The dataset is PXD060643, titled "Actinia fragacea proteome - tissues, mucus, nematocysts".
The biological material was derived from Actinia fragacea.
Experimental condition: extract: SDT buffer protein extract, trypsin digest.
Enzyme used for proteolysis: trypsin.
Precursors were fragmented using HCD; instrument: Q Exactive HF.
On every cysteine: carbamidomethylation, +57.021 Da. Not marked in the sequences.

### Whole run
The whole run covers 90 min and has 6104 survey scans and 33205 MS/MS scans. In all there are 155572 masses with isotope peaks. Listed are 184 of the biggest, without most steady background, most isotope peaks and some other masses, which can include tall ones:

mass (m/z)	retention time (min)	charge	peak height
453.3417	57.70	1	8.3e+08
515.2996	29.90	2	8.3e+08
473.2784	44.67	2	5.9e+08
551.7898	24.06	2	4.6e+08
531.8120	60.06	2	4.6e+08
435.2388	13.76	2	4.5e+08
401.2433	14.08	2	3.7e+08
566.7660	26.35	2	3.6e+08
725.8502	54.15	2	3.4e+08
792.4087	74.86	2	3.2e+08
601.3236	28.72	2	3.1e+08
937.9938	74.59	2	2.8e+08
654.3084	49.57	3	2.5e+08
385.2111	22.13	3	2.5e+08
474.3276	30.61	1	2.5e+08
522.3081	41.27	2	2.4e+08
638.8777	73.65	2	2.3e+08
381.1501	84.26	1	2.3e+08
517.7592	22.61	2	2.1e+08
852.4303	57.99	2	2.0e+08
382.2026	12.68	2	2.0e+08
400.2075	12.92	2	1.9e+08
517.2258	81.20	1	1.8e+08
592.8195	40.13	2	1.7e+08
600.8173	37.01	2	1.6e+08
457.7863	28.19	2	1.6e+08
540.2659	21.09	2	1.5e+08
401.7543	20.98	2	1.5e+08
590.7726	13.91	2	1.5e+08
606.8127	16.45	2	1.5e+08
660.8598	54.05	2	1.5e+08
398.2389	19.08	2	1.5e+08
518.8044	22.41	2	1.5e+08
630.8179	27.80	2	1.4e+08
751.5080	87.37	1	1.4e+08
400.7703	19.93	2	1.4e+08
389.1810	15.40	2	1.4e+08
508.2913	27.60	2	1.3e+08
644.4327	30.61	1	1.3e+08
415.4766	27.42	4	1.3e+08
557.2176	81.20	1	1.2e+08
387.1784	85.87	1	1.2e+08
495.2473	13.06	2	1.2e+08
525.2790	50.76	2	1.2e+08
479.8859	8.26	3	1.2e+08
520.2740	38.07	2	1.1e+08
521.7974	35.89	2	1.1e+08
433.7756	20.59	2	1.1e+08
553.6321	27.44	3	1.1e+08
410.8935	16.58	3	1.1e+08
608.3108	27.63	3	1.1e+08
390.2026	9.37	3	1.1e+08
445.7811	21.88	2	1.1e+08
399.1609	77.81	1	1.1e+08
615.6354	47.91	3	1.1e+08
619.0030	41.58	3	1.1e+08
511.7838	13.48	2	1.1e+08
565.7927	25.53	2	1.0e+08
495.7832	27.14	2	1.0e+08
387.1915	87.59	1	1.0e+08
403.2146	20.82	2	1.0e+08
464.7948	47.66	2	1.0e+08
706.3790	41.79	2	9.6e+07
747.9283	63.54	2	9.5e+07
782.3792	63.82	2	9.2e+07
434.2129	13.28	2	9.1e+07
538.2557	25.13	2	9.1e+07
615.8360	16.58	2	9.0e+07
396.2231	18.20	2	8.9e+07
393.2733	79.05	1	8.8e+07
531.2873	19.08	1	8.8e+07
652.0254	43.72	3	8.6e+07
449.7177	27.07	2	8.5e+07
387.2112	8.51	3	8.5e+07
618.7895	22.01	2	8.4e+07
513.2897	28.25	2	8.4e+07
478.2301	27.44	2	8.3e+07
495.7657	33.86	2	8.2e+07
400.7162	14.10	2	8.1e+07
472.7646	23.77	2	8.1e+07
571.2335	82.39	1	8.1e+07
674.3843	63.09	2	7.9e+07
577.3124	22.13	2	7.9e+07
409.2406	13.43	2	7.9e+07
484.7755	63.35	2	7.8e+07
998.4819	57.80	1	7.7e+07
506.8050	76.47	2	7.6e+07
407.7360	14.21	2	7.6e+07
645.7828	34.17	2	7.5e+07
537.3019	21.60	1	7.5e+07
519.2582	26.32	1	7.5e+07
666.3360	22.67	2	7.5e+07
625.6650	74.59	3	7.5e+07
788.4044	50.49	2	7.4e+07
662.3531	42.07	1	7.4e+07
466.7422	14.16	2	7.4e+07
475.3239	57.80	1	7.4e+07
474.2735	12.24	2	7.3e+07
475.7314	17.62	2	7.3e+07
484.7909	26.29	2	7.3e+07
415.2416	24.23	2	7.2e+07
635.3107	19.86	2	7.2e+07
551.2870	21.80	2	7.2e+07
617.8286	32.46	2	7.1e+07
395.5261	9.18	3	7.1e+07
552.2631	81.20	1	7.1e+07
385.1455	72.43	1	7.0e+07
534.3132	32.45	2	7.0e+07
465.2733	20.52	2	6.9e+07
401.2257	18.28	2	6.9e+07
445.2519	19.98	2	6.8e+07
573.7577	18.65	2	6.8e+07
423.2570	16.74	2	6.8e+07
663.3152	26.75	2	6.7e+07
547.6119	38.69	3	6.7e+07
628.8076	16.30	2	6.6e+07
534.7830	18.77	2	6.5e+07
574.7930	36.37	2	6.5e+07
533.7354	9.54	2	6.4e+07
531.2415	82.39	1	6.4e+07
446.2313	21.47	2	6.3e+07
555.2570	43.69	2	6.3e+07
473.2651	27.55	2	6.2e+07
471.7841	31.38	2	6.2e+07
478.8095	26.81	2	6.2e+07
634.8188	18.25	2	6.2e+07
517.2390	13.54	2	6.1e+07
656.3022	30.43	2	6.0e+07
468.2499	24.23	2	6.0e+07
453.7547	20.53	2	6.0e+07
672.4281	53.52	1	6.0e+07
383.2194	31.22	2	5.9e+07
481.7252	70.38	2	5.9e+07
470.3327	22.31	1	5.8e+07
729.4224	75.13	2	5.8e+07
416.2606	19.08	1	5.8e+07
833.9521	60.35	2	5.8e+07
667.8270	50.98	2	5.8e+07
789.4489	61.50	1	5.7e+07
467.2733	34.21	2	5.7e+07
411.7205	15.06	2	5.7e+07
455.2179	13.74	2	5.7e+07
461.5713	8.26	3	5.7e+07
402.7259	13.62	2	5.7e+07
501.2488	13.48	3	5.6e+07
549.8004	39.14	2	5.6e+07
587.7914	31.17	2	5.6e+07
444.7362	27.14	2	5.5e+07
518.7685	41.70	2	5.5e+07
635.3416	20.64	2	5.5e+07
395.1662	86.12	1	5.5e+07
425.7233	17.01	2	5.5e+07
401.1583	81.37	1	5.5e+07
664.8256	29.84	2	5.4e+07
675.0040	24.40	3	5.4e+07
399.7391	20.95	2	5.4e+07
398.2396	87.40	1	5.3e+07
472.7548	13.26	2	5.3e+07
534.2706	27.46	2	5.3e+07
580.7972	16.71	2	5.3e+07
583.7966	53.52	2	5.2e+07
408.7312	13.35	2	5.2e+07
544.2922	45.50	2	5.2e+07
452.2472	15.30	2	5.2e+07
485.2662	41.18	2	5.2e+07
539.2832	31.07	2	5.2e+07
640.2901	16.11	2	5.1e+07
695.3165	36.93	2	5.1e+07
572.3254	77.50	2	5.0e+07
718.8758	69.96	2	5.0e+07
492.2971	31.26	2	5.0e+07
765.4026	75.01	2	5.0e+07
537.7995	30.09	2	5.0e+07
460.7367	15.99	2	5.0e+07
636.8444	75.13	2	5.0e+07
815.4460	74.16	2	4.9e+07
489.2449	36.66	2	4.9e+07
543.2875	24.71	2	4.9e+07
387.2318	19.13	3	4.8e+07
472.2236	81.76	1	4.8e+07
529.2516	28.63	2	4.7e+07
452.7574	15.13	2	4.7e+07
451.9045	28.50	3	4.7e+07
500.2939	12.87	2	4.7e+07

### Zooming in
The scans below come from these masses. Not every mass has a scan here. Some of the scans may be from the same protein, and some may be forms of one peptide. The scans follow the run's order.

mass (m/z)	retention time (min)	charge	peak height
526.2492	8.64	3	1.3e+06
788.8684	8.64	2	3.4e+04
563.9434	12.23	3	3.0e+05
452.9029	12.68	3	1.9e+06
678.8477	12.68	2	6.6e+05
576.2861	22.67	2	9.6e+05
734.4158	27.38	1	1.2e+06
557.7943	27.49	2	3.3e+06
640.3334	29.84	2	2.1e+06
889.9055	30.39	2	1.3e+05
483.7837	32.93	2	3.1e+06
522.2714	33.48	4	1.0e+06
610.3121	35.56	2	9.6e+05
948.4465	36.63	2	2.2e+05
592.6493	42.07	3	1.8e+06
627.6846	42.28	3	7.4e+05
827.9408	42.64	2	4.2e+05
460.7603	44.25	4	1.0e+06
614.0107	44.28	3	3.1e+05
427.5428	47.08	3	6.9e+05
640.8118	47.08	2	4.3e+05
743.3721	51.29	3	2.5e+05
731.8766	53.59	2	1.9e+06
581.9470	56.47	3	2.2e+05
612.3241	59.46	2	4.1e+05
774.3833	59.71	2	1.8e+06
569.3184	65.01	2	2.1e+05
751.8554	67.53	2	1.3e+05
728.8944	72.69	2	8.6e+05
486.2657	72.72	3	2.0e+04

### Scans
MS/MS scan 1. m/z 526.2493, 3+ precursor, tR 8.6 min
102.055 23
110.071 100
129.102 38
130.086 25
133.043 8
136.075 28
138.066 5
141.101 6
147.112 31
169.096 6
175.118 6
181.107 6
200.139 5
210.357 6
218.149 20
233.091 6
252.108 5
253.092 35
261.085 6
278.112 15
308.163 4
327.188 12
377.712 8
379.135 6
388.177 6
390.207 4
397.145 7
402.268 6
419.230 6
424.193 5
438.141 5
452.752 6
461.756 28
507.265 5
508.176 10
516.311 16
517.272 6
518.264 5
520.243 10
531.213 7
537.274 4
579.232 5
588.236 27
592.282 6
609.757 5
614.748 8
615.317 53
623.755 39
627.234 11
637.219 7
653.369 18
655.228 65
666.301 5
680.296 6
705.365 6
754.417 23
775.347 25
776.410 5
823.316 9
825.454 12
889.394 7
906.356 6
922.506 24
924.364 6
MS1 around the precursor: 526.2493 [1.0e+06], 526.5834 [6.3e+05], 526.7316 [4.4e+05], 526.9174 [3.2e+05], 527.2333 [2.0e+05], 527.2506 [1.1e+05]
Call: HDGSEEPATHNALAK
Certainty: 0.99
Annotated peaks: immonium E 102.055 | immonium H 110.071 | y1-H2O 129.102 | y1-NH3 130.086 | internal-PA-CO 141.101 | y1 147.112 | internal-PA 169.096 | y2-H2O 200.139 | y2 218.149 | internal-HN 252.108 | b2 253.092 | y6++ 327.188 | y7++ 377.712 | b4-H2O 379.135 | b4 397.145 | y4 402.268 | internal-ATHN 424.193 | y9-H2O++ 452.752 | y9++ 461.756 | b5-H2O 508.176 | y5 516.311 | y10-H2O++ 517.272 | precursor-H2O+++ 520.243 | b10++ 531.213 | b11-H2O++ 579.232 | b11++ 588.236 | internal-PATHNA 592.282 | b12-H2O++ 614.748 | b12++ 623.755 | a6 627.234 | b6-H2O 637.219 | y6 653.369 | b6 655.228 | b13++ 680.296 | y7 754.417 | b8 823.316 | y8 825.454 | b9-H2O 906.356 | y9 922.506 | b9 924.364

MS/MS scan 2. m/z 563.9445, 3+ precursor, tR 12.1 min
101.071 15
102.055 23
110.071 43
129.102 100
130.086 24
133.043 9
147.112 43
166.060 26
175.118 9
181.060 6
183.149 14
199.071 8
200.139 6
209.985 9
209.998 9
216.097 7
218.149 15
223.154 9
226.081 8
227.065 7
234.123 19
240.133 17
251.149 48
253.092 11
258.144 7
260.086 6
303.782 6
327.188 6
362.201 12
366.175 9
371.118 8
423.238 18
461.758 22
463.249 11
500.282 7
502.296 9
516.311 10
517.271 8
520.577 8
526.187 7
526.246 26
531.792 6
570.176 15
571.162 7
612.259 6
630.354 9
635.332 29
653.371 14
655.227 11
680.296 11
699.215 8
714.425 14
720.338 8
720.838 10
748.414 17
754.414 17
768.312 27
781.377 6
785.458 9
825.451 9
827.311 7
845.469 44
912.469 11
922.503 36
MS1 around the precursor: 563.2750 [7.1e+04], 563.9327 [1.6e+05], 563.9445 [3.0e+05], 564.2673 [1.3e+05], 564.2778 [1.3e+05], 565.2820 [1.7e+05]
Against scan 1, this peptide measures about 113.09 Da heavier. Recurring here: that scan's y2, y5, y6, y6++, y7, y8, y9 and y9++. Moved by the same mass, divided by the ion's charge: that scan's b2 to 366.175 (b3 here), b6 to 768.312 (b7 here), b12++ to 680.296 (b13++ here).
Call: IHDGSEEPATHNALAK
Certainty: 0.99
Annotated peaks: immonium E 102.055 | immonium H 110.071 | y1-H2O 129.102 | y1-NH3 130.086 | y1 147.112 | y2-H2O 200.139 | y2 218.149 | a2 223.154 | b2 251.149 | internal-DGS 260.086 | y6++ 327.188 | b3 366.175 | y9++ 461.758 | y5 516.311 | y10-H2O++ 517.271 | y15+++ 526.246 | y6 653.371 | b13++ 680.296 | y14++ 720.338 | y14++ 13C 720.838 | y7 754.414 | b7 768.312 | y8 825.451 | y9 922.503

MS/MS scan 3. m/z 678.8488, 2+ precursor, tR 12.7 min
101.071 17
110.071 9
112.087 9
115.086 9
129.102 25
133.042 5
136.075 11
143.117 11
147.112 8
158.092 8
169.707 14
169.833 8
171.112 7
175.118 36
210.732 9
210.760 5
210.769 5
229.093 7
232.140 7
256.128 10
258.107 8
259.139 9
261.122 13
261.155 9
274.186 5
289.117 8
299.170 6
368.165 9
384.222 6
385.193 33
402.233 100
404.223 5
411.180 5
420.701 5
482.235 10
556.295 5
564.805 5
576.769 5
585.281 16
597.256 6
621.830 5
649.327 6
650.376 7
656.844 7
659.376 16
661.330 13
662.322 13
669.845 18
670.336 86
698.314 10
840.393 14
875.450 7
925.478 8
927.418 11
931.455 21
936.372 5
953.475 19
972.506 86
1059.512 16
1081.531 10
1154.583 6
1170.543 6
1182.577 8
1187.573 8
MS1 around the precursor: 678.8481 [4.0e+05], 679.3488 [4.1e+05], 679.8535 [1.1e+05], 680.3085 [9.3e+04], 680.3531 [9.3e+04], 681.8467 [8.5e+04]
Call: NNRPSEAALQTR
Certainty: 0.99
Annotated peaks: immonium Q 101.071 | immonium R-NH3 112.087 | y1-NH3 158.092 | y1 175.118 | b2 229.093 | y2-NH3 259.139 | b3-NH3 368.165 | internal-AALQ 384.222 | b3 385.193 | y3 404.223 | b8++ 420.701 | y10-NH3++ 556.295 | y10++ 564.805 | y11++ 621.830 | y6 659.376 | precursor-H2O++ 669.845 | precursor-NH3++ 670.336 | b6 698.314 | b8 840.393 | y8 875.450 | a9 925.478 | b9 953.475 | y9 972.506 | b10 1081.531 | a11 1154.583 | b11 1182.577

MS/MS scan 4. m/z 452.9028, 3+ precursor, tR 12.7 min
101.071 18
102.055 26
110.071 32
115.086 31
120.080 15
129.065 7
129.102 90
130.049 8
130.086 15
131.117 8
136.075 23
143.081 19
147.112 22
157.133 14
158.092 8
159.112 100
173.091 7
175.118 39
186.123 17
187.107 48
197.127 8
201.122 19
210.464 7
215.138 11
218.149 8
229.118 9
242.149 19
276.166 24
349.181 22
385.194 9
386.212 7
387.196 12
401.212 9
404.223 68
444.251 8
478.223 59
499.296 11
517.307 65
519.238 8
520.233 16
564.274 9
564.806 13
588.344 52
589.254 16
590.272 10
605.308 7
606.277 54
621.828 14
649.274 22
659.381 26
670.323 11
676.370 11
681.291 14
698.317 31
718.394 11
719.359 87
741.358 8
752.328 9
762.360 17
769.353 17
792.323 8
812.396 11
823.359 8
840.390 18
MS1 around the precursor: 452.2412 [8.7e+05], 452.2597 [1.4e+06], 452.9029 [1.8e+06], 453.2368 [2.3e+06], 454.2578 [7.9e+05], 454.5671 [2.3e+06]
Same neutral mass as scan 3, at another charge and at about the same time. Recurring here: that scan's b3, b6, b8, y1, y3, y6, y10++ and y11++.
Call: NNRPSEAALQTR
Certainty: 0.99
Annotated peaks: immonium Q 101.071 | immonium E 102.055 | y1-NH3 158.092 | y1 175.118 | y2 276.166 | b3 385.194 | y3-H2O 386.212 | y3-NH3 387.196 | y3 404.223 | y4-H2O 499.296 | y4 517.307 | y10++ 564.806 | y5 588.344 | y11++ 621.828 | y6 659.381 | a6 670.323 | b6-NH3 681.291 | b6 698.317 | a7 741.358 | b7-NH3 752.328 | b7 769.353 | a8 812.396 | b8-NH3 823.359 | b8 840.390

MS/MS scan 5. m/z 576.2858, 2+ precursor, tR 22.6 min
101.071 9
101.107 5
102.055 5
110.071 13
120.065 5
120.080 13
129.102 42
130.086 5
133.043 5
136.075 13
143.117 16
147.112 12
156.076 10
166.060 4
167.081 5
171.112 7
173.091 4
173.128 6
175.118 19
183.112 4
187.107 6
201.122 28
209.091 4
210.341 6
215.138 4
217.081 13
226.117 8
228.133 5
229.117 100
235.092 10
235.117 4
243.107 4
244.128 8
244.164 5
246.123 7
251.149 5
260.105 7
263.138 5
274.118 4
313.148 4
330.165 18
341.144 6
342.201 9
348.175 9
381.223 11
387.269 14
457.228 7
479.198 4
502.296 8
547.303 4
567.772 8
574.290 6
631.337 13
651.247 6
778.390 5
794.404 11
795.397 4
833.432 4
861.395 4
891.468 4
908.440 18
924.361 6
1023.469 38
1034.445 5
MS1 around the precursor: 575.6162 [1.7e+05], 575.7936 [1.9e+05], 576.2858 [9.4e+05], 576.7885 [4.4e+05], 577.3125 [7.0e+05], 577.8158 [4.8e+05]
Call: KDNYEDLVR
Certainty: 0.99
Annotated peaks: a1 101.107 | immonium E 102.055 | immonium Y 136.075 | y1 175.118 | b2-H2O 226.117 | b2 244.128 | b3-NH3 341.144 | y3 387.269 | internal-EDLV 457.228 | y4 502.296 | precursor-NH3++ 567.772 | y5 631.337 | y6 794.404 | y7 908.440 | y8 1023.469

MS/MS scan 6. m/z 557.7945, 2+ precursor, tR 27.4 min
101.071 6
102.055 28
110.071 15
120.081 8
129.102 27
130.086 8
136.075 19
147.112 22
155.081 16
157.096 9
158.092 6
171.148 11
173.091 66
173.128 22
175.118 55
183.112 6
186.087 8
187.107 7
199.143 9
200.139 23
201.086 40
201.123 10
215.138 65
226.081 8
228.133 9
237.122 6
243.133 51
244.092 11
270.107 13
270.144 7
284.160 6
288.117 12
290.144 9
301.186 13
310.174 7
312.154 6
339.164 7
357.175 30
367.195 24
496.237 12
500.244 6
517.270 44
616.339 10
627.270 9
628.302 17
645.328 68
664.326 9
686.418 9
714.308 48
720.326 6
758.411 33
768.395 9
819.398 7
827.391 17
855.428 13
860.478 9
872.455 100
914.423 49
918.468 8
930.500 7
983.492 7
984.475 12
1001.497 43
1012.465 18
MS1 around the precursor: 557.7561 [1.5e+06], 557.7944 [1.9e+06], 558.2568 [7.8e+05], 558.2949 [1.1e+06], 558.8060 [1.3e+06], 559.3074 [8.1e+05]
Call: IENIQNLDR
Certainty: 0.99
Annotated peaks: immonium Q 101.071 | immonium E 102.055 | y1-NH3 158.092 | y1 175.118 | internal-NI-CO 200.139 | a2 215.138 | internal-EN-H2O 226.081 | internal-NI 228.133 | b2 243.133 | internal-EN 244.092 | y2 290.144 | b3-H2O 339.164 | b3 357.175 | y4-NH3 500.244 | y4 517.270 | y5-NH3 628.302 | y5 645.328 | y6 758.411 | y7-NH3 855.428 | y7 872.455 | y8-H2O 983.492 | y8-NH3 984.475 | y8 1001.497

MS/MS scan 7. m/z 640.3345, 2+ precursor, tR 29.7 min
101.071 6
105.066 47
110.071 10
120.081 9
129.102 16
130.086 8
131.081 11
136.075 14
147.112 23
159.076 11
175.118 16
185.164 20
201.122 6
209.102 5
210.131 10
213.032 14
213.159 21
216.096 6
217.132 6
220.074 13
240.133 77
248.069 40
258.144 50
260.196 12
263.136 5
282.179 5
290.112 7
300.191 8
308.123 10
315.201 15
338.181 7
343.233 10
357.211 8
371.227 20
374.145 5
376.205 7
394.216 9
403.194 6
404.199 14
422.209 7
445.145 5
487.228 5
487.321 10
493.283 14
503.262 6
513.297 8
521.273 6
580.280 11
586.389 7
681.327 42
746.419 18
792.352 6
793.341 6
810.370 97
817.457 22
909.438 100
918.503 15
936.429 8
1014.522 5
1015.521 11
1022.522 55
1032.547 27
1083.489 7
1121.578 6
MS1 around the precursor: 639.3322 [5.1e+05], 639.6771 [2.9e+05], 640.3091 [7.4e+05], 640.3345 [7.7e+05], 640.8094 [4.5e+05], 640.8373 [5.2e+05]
Call: ASVLVETNQYR
Certainty: 0.99
Annotated peaks: immonium Q 101.071 | a2 131.081 | immonium Y 136.075 | b2 159.076 | y1 175.118 | internal-VL-CO 185.164 | internal-VL 213.159 | internal-TN 216.096 | b3-H2O 240.133 | b3 258.144 | internal-SVL-H2O 282.179 | internal-SVL 300.191 | y2 338.181 | a4 343.233 | b4 371.227 | y4 580.280 | y5 681.327 | y6-H2O 792.352 | y6-NH3 793.341 | y6 810.370 | y7 909.438 | y8 1022.522

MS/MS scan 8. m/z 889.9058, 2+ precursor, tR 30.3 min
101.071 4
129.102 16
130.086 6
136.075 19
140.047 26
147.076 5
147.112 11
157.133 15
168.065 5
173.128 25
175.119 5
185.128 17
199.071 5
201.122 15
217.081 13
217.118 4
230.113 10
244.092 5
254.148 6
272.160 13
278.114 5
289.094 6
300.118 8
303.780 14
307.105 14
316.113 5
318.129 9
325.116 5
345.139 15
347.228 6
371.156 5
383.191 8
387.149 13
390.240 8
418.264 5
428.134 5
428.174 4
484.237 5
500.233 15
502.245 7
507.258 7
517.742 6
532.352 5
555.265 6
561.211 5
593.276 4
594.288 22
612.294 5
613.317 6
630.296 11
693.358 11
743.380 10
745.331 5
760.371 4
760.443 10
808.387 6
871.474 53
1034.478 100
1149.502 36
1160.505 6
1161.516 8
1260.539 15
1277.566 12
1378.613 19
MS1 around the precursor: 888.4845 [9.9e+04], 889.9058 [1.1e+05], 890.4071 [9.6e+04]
Call: ALSETQDPEDVSCTVK
Certainty: 0.99
Annotated peaks: immonium Q 101.071 | y1-H2O 129.102 | y1-NH3 130.086 | y1 147.112 | a2 157.133 | internal-LS-CO 173.128 | b2 185.128 | internal-SE-H2O 199.071 | internal-LS 201.122 | internal-SE 217.081 | internal-TQ 230.113 | internal-QD 244.092 | b3-H2O 254.148 | b3 272.160 | internal-SET-H2O 300.118 | internal-SET 318.129 | internal-TQD 345.139 | y3 347.228 | b4-H2O 383.191 | b5-H2O 484.237 | b5 502.245 | y4 507.258 | y9++ 517.742 | y5 594.288 | b6-H2O 612.294 | y6 693.358 | b7 745.331 | y7 808.387 | y9 1034.478 | y10 1149.502 | y11-NH3 1260.539 | y11 1277.566 | y12 1378.613

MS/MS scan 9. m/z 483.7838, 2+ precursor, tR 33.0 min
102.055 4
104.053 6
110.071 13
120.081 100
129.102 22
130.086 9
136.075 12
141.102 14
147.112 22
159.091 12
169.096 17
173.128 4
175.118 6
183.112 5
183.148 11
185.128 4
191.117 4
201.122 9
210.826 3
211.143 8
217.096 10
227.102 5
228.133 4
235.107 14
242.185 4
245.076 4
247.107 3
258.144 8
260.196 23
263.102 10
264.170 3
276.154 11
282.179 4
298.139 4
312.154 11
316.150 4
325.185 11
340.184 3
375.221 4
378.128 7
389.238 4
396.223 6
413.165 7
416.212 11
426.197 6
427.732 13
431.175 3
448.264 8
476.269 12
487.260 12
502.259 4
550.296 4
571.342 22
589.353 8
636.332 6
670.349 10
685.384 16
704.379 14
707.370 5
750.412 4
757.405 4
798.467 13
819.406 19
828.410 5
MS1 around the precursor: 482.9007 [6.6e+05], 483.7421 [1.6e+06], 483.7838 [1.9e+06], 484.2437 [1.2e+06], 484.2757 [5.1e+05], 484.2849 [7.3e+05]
Call: APLNPVDIK
Certainty: 0.99
Annotated peaks: y1-H2O 129.102 | y1-NH3 130.086 | a2 141.102 | y1 147.112 | b2 169.096 | y2-H2O 242.185 | y2 260.196 | b3-H2O 264.170 | b3 282.179 | internal-PVD 312.154 | internal-PLN 325.185 | y3 375.221 | b4 396.223 | internal-NPVD 426.197 | y8++ 448.264 | y5 571.342 | internal-PLNPVD 636.332 | y6 685.384 | b7 707.370 | y7 798.467

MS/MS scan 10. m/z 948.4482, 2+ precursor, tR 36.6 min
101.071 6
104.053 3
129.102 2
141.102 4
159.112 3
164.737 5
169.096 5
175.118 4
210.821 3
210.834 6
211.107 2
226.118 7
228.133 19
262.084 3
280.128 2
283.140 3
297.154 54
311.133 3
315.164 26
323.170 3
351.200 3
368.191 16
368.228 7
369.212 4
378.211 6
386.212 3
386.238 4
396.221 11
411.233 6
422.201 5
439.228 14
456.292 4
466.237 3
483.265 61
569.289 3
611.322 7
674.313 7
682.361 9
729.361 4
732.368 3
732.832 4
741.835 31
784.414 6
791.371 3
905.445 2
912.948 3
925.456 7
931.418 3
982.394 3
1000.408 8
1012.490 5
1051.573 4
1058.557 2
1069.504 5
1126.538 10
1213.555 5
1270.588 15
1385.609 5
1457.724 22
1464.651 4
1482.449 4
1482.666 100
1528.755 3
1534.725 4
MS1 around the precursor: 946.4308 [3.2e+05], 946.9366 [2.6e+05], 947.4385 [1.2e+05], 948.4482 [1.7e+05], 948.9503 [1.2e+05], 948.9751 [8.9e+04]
Call: LNSVPDGSGGSGWAQPPNR
Certainty: 0.99
Annotated peaks: immonium Q 101.071 | y1 175.118 | b2-NH3 211.107 | internal-QP 226.118 | b2 228.133 | b3-H2O 297.154 | b3 315.164 | internal-QPP 323.170 | y3 386.212 | b4-H2O 396.221 | y4-NH3 466.237 | y4 483.265 | y5 611.322 | y6 682.361 | y15-H2O++ 732.832 | y15++ 741.835 | y16++ 791.371 | y8 925.456 | y9 1012.490 | y10 1069.504 | y11 1126.538 | y12 1213.555 | y13 1270.588 | y14 1385.609 | y15-H2O 1464.651 | y15 1482.666

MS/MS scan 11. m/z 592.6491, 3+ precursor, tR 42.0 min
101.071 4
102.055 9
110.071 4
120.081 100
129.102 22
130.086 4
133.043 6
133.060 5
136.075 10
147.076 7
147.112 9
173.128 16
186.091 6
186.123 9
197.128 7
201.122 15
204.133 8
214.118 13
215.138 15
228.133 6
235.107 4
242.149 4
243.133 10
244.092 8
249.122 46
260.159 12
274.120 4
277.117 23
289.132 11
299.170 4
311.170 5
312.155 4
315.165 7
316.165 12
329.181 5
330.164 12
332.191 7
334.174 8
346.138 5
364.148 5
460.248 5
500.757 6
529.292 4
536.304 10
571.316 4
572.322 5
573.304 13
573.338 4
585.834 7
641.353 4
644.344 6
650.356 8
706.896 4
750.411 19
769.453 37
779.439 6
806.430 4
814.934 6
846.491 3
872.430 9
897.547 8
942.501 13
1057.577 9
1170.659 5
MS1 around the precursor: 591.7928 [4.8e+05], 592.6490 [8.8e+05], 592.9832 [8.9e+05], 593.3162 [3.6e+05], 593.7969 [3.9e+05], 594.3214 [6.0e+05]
Call: FESLELCKPVLQQGK
Certainty: 0.99
Annotated peaks: immonium Q 101.071 | immonium E 102.055 | immonium F 120.081 | y1-H2O 129.102 | y1-NH3 130.086 | immonium C(cam) 133.043 | y1 147.112 | internal-SL-CO 173.128 | y2-H2O 186.123 | internal-PV 197.128 | internal-SL 201.122 | y2 204.133 | internal-LE-CO 215.138 | internal-LQ 242.149 | internal-LE 243.133 | a2 249.122 | internal-LC 274.120 | b2 277.117 | internal-CK 289.132 | internal-ESL-H2O 312.155 | y3-NH3 315.165 | internal-ESL 330.164 | y3 332.191 | b3-H2O 346.138 | b3 364.148 | y4 460.248 | y9++ 529.292 | y5 573.338 | y10++ 585.834 | y11-H2O++ 641.353 | y11++ 650.356 | y12++ 706.896 | y13++ 750.411 | y7 769.453 | y14++ 814.934 | y8 897.547 | y9 1057.577 | y10 1170.659

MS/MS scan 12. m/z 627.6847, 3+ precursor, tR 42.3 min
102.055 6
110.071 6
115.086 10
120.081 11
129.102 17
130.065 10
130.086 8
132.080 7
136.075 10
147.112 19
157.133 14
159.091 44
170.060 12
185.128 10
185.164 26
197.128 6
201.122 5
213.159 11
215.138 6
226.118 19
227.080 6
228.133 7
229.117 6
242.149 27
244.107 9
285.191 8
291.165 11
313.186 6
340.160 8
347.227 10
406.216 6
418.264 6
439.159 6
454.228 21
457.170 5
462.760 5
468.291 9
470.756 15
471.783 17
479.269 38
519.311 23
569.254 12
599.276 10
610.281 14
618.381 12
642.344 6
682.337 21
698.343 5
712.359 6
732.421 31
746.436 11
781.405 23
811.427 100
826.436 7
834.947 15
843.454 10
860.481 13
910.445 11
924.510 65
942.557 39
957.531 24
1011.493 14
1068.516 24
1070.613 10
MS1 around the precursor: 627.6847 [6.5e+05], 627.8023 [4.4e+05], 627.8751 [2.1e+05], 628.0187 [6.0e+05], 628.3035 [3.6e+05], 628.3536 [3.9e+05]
Call: LVTRPEDLPQNVTASIK
Certainty: 0.99
Annotated peaks: immonium E 102.055 | y1-H2O 129.102 | y1-NH3 130.086 | y1 147.112 | a2 185.164 | y4-NH3++ 201.122 | b2 213.159 | internal-PQ 226.118 | internal-DL 229.117 | internal-PQN 340.160 | y3 347.227 | b7++ 406.216 | y4 418.264 | internal-DLPQ 454.228 | b8++ 462.760 | y9-NH3++ 470.756 | y9++ 479.269 | y5 519.311 | y6 618.381 | y7 732.421 | b7 811.427 | y15-NH3++ 826.436 | y15++ 834.947 | y8-NH3 843.454 | y8 860.481 | b8 924.510 | y9 957.531 | y10 1070.613

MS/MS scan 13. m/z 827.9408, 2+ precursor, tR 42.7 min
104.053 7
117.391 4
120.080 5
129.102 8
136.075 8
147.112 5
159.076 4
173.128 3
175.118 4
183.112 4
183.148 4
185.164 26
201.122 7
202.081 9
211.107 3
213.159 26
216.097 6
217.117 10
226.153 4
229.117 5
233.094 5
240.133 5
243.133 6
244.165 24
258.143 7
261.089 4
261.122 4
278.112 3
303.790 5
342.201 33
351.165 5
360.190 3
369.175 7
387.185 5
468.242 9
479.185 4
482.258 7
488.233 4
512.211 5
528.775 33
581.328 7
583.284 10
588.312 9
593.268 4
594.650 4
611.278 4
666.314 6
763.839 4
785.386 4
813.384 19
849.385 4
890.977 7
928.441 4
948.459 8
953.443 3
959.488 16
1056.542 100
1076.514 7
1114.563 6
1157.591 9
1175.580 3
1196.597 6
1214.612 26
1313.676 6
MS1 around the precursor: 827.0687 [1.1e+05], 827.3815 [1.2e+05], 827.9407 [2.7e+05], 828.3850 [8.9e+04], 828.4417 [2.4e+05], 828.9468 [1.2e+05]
Call: VIEVGTPPTGNQAFPK
Certainty: 0.99
Annotated peaks: immonium F 120.080 | y1-H2O 129.102 | y1 147.112 | internal-GT 159.076 | a2 185.164 | internal-EV-CO 201.122 | internal-EV-H2O 211.107 | b2 213.159 | y2-H2O 226.153 | internal-EV 229.117 | internal-VGT-H2O 240.133 | internal-IE 243.133 | y2 244.165 | internal-VGT 258.143 | b3 342.201 | internal-EVGT 387.185 | y10++ 528.775 | b6-H2O 581.328 | y9 959.488 | y10 1056.542 | y11 1157.591 | y12-H2O 1196.597 | y12 1214.612 | y13 1313.676

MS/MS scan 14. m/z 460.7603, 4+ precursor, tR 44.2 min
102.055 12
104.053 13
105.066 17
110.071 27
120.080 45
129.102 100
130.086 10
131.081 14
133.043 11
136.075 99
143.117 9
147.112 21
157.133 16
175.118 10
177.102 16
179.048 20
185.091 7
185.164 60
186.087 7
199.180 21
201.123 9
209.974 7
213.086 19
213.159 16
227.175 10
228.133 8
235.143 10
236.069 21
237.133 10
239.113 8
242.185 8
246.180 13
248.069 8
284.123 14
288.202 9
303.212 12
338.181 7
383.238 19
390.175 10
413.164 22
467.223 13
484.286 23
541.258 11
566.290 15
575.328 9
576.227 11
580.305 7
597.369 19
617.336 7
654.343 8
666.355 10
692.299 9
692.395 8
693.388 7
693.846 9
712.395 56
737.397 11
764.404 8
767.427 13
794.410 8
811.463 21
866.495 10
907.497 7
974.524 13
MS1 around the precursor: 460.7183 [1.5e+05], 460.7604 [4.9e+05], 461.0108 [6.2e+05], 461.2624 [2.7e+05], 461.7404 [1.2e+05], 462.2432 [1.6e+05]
Call: VLLKPDAEYVDLTHVK
Certainty: 0.99
Annotated peaks: immonium E 102.055 | immonium H 110.071 | y1-H2O 129.102 | y1-NH3 130.086 | immonium Y 136.075 | y1 147.112 | a2 185.164 | b2 213.159 | y2 246.180 | internal-PDA 284.123 | internal-THV 338.181 | y3 383.238 | internal-PDAE 413.164 | internal-DLTH 467.223 | y4 484.286 | internal-PDAEY 576.227 | y5 597.369 | y12++ 693.846 | y6 712.395 | y7 811.463 | b8 866.495 | y8 974.524

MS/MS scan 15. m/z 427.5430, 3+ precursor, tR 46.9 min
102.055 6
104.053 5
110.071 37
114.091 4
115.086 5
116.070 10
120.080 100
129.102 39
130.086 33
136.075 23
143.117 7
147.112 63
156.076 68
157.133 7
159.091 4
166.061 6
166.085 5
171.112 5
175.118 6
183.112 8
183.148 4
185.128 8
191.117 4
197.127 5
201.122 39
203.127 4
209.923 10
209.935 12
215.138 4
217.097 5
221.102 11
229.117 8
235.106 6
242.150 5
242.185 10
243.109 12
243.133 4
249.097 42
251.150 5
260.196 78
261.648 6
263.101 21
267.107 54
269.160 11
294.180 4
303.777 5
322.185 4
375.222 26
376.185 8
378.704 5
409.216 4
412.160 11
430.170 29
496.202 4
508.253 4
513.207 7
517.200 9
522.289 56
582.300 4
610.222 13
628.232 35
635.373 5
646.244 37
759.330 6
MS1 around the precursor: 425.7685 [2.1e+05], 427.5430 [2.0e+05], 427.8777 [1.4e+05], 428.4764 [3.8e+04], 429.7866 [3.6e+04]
Call: EHYTDIFDIK
Certainty: 0.99
Annotated peaks: a1 102.055 | immonium H 110.071 | immonium F 120.080 | y1-H2O 129.102 | y1-NH3 130.086 | immonium Y 136.075 | y1 147.112 | internal-DI-CO 201.122 | internal-DI 229.117 | internal-FD-CO 235.106 | y2-H2O 242.185 | b2-H2O 249.097 | y2 260.196 | y4++ 261.648 | internal-FD 263.101 | b2 267.107 | y3 375.222 | internal-DIF 376.185 | b3-H2O 412.160 | b3 430.170 | b4-H2O 513.207 | internal-HYTD 517.200 | y4 522.289 | b5-H2O 628.232 | y5 635.373 | b5 646.244 | b6 759.330

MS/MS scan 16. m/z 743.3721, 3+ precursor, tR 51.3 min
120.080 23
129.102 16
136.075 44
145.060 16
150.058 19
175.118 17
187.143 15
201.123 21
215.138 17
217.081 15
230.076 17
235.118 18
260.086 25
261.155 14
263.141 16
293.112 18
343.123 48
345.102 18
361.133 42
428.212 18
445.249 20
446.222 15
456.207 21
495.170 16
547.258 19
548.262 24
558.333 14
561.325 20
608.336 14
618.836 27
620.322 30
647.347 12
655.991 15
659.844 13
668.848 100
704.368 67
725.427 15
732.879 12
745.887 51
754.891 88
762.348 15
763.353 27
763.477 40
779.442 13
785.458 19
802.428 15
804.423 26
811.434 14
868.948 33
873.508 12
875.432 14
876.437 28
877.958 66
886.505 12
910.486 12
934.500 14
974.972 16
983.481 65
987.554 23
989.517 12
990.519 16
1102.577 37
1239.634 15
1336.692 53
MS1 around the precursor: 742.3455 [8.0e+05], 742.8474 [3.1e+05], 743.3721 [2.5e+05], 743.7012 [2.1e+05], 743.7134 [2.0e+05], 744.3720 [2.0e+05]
Call: SGDTIFVTAPHDTTGGIIGVNR
Certainty: 0.90
Annotated peaks: immonium F 120.080 | b2 145.060 | y1 175.118 | internal-TI-CO 187.143 | internal-VT 201.123 | internal-TI 215.138 | internal-DT 217.081 | internal-PH 235.118 | b3 260.086 | b4-H2O 343.123 | b4 361.133 | y4 445.249 | b5-H2O 456.207 | y5 558.333 | y12++ 620.322 | y13-H2O++ 659.844 | y13++ 668.848 | y14++ 704.368 | y15-H2O++ 745.887 | y15++ 754.891 | y8 785.458 | y16++ 804.423 | y17-H2O++ 868.948 | y17++ 877.958 | y9 886.505 | y18++ 934.500 | y10 987.554 | y11 1102.577 | y12 1239.634 | y13 1336.692

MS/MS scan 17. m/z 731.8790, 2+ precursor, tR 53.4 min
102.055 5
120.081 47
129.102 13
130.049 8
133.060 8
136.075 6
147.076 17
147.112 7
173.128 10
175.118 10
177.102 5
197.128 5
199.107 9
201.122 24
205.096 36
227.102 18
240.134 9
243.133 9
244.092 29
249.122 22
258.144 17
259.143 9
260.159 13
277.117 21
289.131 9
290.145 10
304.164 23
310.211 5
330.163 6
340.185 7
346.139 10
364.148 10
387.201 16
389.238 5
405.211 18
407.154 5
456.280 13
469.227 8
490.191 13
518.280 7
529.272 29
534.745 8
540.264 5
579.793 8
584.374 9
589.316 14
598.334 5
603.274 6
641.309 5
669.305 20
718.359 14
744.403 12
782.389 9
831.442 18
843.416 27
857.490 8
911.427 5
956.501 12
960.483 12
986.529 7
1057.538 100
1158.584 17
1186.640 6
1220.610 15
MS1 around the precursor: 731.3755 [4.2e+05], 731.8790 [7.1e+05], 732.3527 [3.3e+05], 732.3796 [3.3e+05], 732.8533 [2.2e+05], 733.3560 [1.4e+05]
Against scan 11, this peptide measures about 313.18 Da lighter. The peaks in common include scan 11's b2 and b3. Shifted by that mass: scan 11's y5 to 260.159 (y2 here), y7 to 456.280 (y4 here), y8 to 584.374 (y5 here), y9 to 744.403 (y6 here), y10 to 857.490 (y7 here).
Call: FESLELCKPVLQ
Certainty: 0.99
Annotated peaks: immonium E 102.055 | immonium F 120.081 | y1-NH3 130.049 | y1 147.076 | y2-NH3 243.133 | a2 249.122 | y2 260.159 | b2 277.117 | internal-PVL 310.211 | internal-ESL 330.163 | b3-H2O 346.139 | b3 364.148 | y4 456.280 | y5 584.374 | y6 744.403 | y7 857.490 | y8 986.529 | y10 1186.640

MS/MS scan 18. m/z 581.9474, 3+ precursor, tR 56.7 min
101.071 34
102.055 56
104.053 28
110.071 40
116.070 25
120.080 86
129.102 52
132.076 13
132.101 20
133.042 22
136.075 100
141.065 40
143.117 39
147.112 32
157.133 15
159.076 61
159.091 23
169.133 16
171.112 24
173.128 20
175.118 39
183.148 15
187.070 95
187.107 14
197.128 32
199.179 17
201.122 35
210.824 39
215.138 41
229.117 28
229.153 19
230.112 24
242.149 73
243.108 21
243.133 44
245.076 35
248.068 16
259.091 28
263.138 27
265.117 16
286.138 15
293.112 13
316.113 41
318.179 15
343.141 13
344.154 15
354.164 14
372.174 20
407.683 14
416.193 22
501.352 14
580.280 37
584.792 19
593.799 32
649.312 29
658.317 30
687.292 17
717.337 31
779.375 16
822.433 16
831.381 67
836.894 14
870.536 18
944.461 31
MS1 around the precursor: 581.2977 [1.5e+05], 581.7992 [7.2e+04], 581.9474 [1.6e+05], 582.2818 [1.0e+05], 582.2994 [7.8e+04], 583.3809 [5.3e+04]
Call: ADELEELINHYQNR
Certainty: 0.99
Annotated peaks: immonium Q 101.071 | immonium E 102.055 | immonium H 110.071 | immonium Y 136.075 | a2 159.076 | y1 175.118 | b2 187.070 | b3 316.113 | internal-ELE-H2O 354.164 | internal-ELE 372.174 | y6-NH3++ 407.683 | y6++ 416.193 | y4 580.280 | y9-H2O++ 584.792 | y9++ 593.799 | y10-H2O++ 649.312 | y10++ 658.317 | y5 717.337 | y12++ 779.375 | y6 831.381 | y13++ 836.894 | y7 944.461

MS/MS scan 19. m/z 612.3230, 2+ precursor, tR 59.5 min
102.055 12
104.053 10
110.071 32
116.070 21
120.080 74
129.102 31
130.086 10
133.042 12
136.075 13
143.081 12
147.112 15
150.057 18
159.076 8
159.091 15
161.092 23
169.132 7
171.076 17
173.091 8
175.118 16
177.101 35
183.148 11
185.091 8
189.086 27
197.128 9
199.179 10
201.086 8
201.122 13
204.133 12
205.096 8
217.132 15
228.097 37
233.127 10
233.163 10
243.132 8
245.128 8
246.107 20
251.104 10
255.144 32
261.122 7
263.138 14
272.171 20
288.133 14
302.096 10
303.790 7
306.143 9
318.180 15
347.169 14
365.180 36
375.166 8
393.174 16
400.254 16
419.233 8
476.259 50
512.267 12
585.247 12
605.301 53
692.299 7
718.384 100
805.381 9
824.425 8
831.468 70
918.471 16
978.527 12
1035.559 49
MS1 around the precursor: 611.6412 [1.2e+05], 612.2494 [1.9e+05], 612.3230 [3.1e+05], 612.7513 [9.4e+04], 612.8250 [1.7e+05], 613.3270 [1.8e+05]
Call: STGFILEGFPR
Certainty: 0.99
Annotated peaks: immonium E 102.055 | immonium F 120.080 | internal-TG 159.076 | a2 161.092 | b2-H2O 171.076 | y1 175.118 | internal-GF-CO 177.101 | b2 189.086 | internal-GF 205.096 | internal-FP-CO 217.132 | b3-H2O 228.097 | internal-LE 243.132 | internal-FP 245.128 | b3 246.107 | y2-NH3 255.144 | y2 272.171 | internal-TGF-H2O 288.133 | internal-TGF 306.143 | internal-GFI 318.180 | a4 365.180 | b4-H2O 375.166 | b4 393.174 | y3 419.233 | y4 476.259 | y5 605.301 | y6 718.384 | y7 831.468 | y8 978.527 | y9 1035.559

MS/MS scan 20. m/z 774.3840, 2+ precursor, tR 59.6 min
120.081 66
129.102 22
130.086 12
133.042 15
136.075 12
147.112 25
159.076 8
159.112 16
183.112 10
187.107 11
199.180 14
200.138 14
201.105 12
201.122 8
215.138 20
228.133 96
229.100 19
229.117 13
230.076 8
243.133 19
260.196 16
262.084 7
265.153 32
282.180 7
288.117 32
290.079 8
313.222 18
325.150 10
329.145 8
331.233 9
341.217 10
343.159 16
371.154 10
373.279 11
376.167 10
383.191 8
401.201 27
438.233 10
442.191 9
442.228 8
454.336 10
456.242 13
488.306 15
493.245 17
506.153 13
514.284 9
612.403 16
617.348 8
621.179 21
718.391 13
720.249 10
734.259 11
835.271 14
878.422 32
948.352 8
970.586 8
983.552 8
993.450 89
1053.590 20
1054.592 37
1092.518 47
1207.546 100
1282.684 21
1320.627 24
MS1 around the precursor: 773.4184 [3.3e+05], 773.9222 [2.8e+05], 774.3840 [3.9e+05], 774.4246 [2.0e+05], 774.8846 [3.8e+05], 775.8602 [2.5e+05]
Call: GGLLDVDCTEDIIK
Certainty: 0.99
Annotated peaks: y1-H2O 129.102 | y1-NH3 130.086 | immonium C(cam) 133.042 | y1 147.112 | a3 200.138 | internal-LD-CO 201.122 | b3 228.133 | internal-LD 229.117 | y2 260.196 | internal-CT 262.084 | a4 313.222 | b4 341.217 | y3 373.279 | b5-H2O 438.233 | b5 456.242 | y4 488.306 | internal-DCTE 506.153 | y5 617.348 | y6 718.391 | y7 878.422 | y8 993.450 | y9 1092.518 | y10 1207.546 | y11 1320.627

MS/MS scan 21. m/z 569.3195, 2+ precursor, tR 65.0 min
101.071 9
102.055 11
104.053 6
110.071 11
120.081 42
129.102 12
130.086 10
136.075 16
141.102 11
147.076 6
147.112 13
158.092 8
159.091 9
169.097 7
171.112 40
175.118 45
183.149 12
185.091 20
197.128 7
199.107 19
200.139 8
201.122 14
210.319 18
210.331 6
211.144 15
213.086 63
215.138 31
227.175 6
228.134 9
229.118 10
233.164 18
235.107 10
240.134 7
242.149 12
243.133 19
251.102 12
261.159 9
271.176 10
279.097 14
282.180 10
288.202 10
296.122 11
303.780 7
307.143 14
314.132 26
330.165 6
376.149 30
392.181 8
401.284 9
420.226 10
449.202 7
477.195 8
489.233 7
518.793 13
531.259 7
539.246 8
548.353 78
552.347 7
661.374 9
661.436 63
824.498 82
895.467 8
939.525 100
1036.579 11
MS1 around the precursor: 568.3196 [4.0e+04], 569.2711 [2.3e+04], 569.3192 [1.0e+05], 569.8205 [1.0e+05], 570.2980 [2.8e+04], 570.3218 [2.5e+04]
Call: TPDYIFLLR
Certainty: 0.99
Annotated peaks: immonium F 120.081 | immonium Y 136.075 | y1-NH3 158.092 | a2 171.112 | y1 175.118 | internal-PD-CO 185.091 | b2 199.107 | internal-PD 213.086 | internal-LL 227.175 | internal-IF-CO 233.164 | internal-DY-CO 251.102 | internal-IF 261.159 | y2-NH3 271.176 | internal-DY 279.097 | y2 288.202 | b3-H2O 296.122 | b3 314.132 | internal-PDY 376.149 | internal-DYI 392.181 | y3 401.284 | a4 449.202 | b4 477.195 | internal-PDYI 489.233 | y8++ 518.793 | internal-DYIF 539.246 | y4 548.353 | y5 661.436 | y6 824.498 | y7 939.525 | y8 1036.579

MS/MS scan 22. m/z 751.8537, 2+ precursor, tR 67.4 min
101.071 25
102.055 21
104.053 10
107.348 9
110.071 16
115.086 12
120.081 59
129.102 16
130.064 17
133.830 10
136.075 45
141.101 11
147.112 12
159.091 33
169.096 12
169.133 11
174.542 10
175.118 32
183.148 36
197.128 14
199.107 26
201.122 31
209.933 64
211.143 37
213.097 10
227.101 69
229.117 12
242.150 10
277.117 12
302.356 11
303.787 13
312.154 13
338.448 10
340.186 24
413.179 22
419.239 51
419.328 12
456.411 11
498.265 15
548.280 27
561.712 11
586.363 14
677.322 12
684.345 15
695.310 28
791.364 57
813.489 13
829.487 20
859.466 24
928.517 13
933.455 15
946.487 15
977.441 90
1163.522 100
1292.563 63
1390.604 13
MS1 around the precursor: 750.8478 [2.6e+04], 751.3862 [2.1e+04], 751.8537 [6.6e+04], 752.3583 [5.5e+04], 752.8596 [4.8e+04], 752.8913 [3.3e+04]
Call: LPEWWNEEPFR
Certainty: 0.99
Annotated peaks: immonium E 102.055 | immonium F 120.081 | immonium W 159.091 | y1 175.118 | a2 183.148 | internal-PE-CO 199.107 | b2 211.143 | internal-PE 227.101 | b3 340.186 | internal-PEW 413.179 | y3 419.239 | y4 548.280 | y5 677.322 | y10++ 695.310 | y6 791.364 | y7 977.441 | y8 1163.522 | y9 1292.563

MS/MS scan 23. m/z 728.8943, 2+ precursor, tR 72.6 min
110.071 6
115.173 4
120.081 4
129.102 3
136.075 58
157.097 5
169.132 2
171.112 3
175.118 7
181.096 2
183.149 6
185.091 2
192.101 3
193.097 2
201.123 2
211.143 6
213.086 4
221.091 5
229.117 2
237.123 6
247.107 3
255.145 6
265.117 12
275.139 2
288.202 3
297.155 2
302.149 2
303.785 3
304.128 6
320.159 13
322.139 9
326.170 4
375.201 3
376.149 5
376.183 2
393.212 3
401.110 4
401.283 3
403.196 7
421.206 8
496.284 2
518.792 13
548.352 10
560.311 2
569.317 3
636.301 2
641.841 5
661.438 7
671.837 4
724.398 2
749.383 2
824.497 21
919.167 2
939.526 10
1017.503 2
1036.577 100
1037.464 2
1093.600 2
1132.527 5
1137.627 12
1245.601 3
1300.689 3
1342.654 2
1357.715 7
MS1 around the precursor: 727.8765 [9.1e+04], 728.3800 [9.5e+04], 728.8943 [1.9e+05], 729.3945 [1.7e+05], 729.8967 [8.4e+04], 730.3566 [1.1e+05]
Relative to scan 21, the neutral mass is about 319.15 Da heavier. Recurring here: that scan's y2, y3, y4, y5, y6, y7, y8 and y8++.
Call: VGYTPDYIFLLR
Certainty: 0.99
Annotated peaks: immonium F 120.081 | a2 129.102 | immonium Y 136.075 | b2 157.097 | y1 175.118 | internal-PD-CO 185.091 | internal-GY-CO 193.097 | internal-PD 213.086 | internal-GY 221.091 | internal-YT-CO 237.123 | internal-YT-H2O 247.107 | internal-YT 265.117 | y2 288.202 | b3-H2O 302.149 | internal-GYT-H2O 304.128 | b3 320.159 | internal-GYT 322.139 | internal-PDY 376.149 | a4 393.212 | y3 401.283 | b4-H2O 403.196 | b4 421.206 | y8++ 518.792 | y4 548.352 | y9-H2O++ 560.311 | y9++ 569.317 | internal-PDYIF 636.301 | y10-H2O++ 641.841 | y5 661.438 | internal-PDYIFL 749.383 | y6 824.497 | y7 939.526 | y8 1036.577 | y9 1137.627 | y10 1300.689 | y11 1357.715

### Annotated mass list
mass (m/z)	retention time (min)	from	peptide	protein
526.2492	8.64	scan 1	HDGSEEPATHNALAK	Clathrin heavy chain (A0A6P8IR16)
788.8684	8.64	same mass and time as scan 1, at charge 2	HDGSEEPATHNALAK	Clathrin heavy chain (A0A6P8IR16)
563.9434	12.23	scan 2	IHDGSEEPATHNALAK	Clathrin heavy chain (A0A6P8IR16)
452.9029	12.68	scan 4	NNRPSEAALQTR	Clathrin heavy chain (A0A6P8IR16)
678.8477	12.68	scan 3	NNRPSEAALQTR	Clathrin heavy chain (A0A6P8IR16)
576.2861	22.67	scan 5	KDNYEDLVR	Clathrin heavy chain (A0A6P8IR16)
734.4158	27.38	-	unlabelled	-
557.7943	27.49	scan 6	IENIQNLDR	Clathrin heavy chain (A0A6P8IR16)
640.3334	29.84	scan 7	ASVLVETNQYR	Clathrin heavy chain (A0A6P8IR16)
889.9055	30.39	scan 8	ALSETQDPEDVSCTVK	Clathrin heavy chain (A0A6P8IR16)
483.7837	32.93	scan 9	APLNPVDIK	Heterogeneous nuclear ribonucleoprotein F-like isoform X1 (A0A6P8IT77)
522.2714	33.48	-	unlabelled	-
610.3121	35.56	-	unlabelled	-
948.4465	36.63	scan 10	LNSVPDGSGGSGWAQPPNR	Heterogeneous nuclear ribonucleoprotein F-like isoform X1 (A0A6P8IT77)
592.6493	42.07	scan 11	FESLELCKPVLQQGK	Clathrin heavy chain (A0A6P8IR16)
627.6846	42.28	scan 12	LVTRPEDLPQNVTASIK	Adenylate kinase 9-like (A0A6P8JCG9)
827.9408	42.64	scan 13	VIEVGTPPTGNQAFPK	Clathrin heavy chain (A0A6P8IR16)
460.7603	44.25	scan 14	VLLKPDAEYVDLTHVK	Protein phosphatase 1 regulatory subunit 7-like (A0A6P8IW43)
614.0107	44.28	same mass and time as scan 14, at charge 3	VLLKPDAEYVDLTHVK	Protein phosphatase 1 regulatory subunit 7-like (A0A6P8IW43)
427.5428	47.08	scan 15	EHYTDIFDIK	Clathrin heavy chain (A0A6P8IR16)
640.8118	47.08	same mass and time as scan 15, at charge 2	EHYTDIFDIK	Clathrin heavy chain (A0A6P8IR16)
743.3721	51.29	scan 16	SGDTIFVTAPHDTTGGIIGVNR	Clathrin heavy chain (A0A6P8IR16)
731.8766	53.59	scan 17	FESLELCKPVLQ	Clathrin heavy chain (A0A6P8IR16)
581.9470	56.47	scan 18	ADELEELINHYQNR	Clathrin heavy chain (A0A6P8IR16)
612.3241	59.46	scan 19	STGFILEGFPR	Adenylate kinase 9-like (A0A6P8JCG9)
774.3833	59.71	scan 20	GGLLDVDCTEDIIK	Clathrin heavy chain (A0A6P8IR16)
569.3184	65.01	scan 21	TPDYIFLLR	Clathrin heavy chain (A0A6P8IR16)
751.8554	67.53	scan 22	LPEWWNEEPFR	Adenylate kinase 9-like (A0A6P8JCG9)
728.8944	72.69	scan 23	VGYTPDYIFLLR	Clathrin heavy chain (A0A6P8IR16)
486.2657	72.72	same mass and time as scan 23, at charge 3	VGYTPDYIFLLR	Clathrin heavy chain (A0A6P8IR16)

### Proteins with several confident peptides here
- Scans 1, 2, 3, 4, 5, 6, 7, 8, 11, 13, 15, 16, 17, 18, 20, 21 and 23: 16 peptides of Clathrin heavy chain (LOC116303332, A0A6P8IR16, Actinia tenebrosa). These scans cover residues 230-245, 299-320, 430-444, 508-519, 573-584, 629-638, 818-831, 867-882, 958-968, 979-994, 1087-1095, 1148-1156 and 1281-1294 of its 1675 residues.
- Scans 9 and 10: 2 peptides of Heterogeneous nuclear ribonucleoprotein F-like isoform X1 (LOC116303941, A0A6P8IT77, Actinia tenebrosa). These scans cover residues 344-352 and 395-413 of its 623 residues.
- Scans 12, 19 and 22: 3 peptides of Adenylate kinase 9-like (LOC116308064, A0A6P8JCG9, Actinia tenebrosa). These scans cover residues 236-252 and 1056-1077 of its 1857 residues.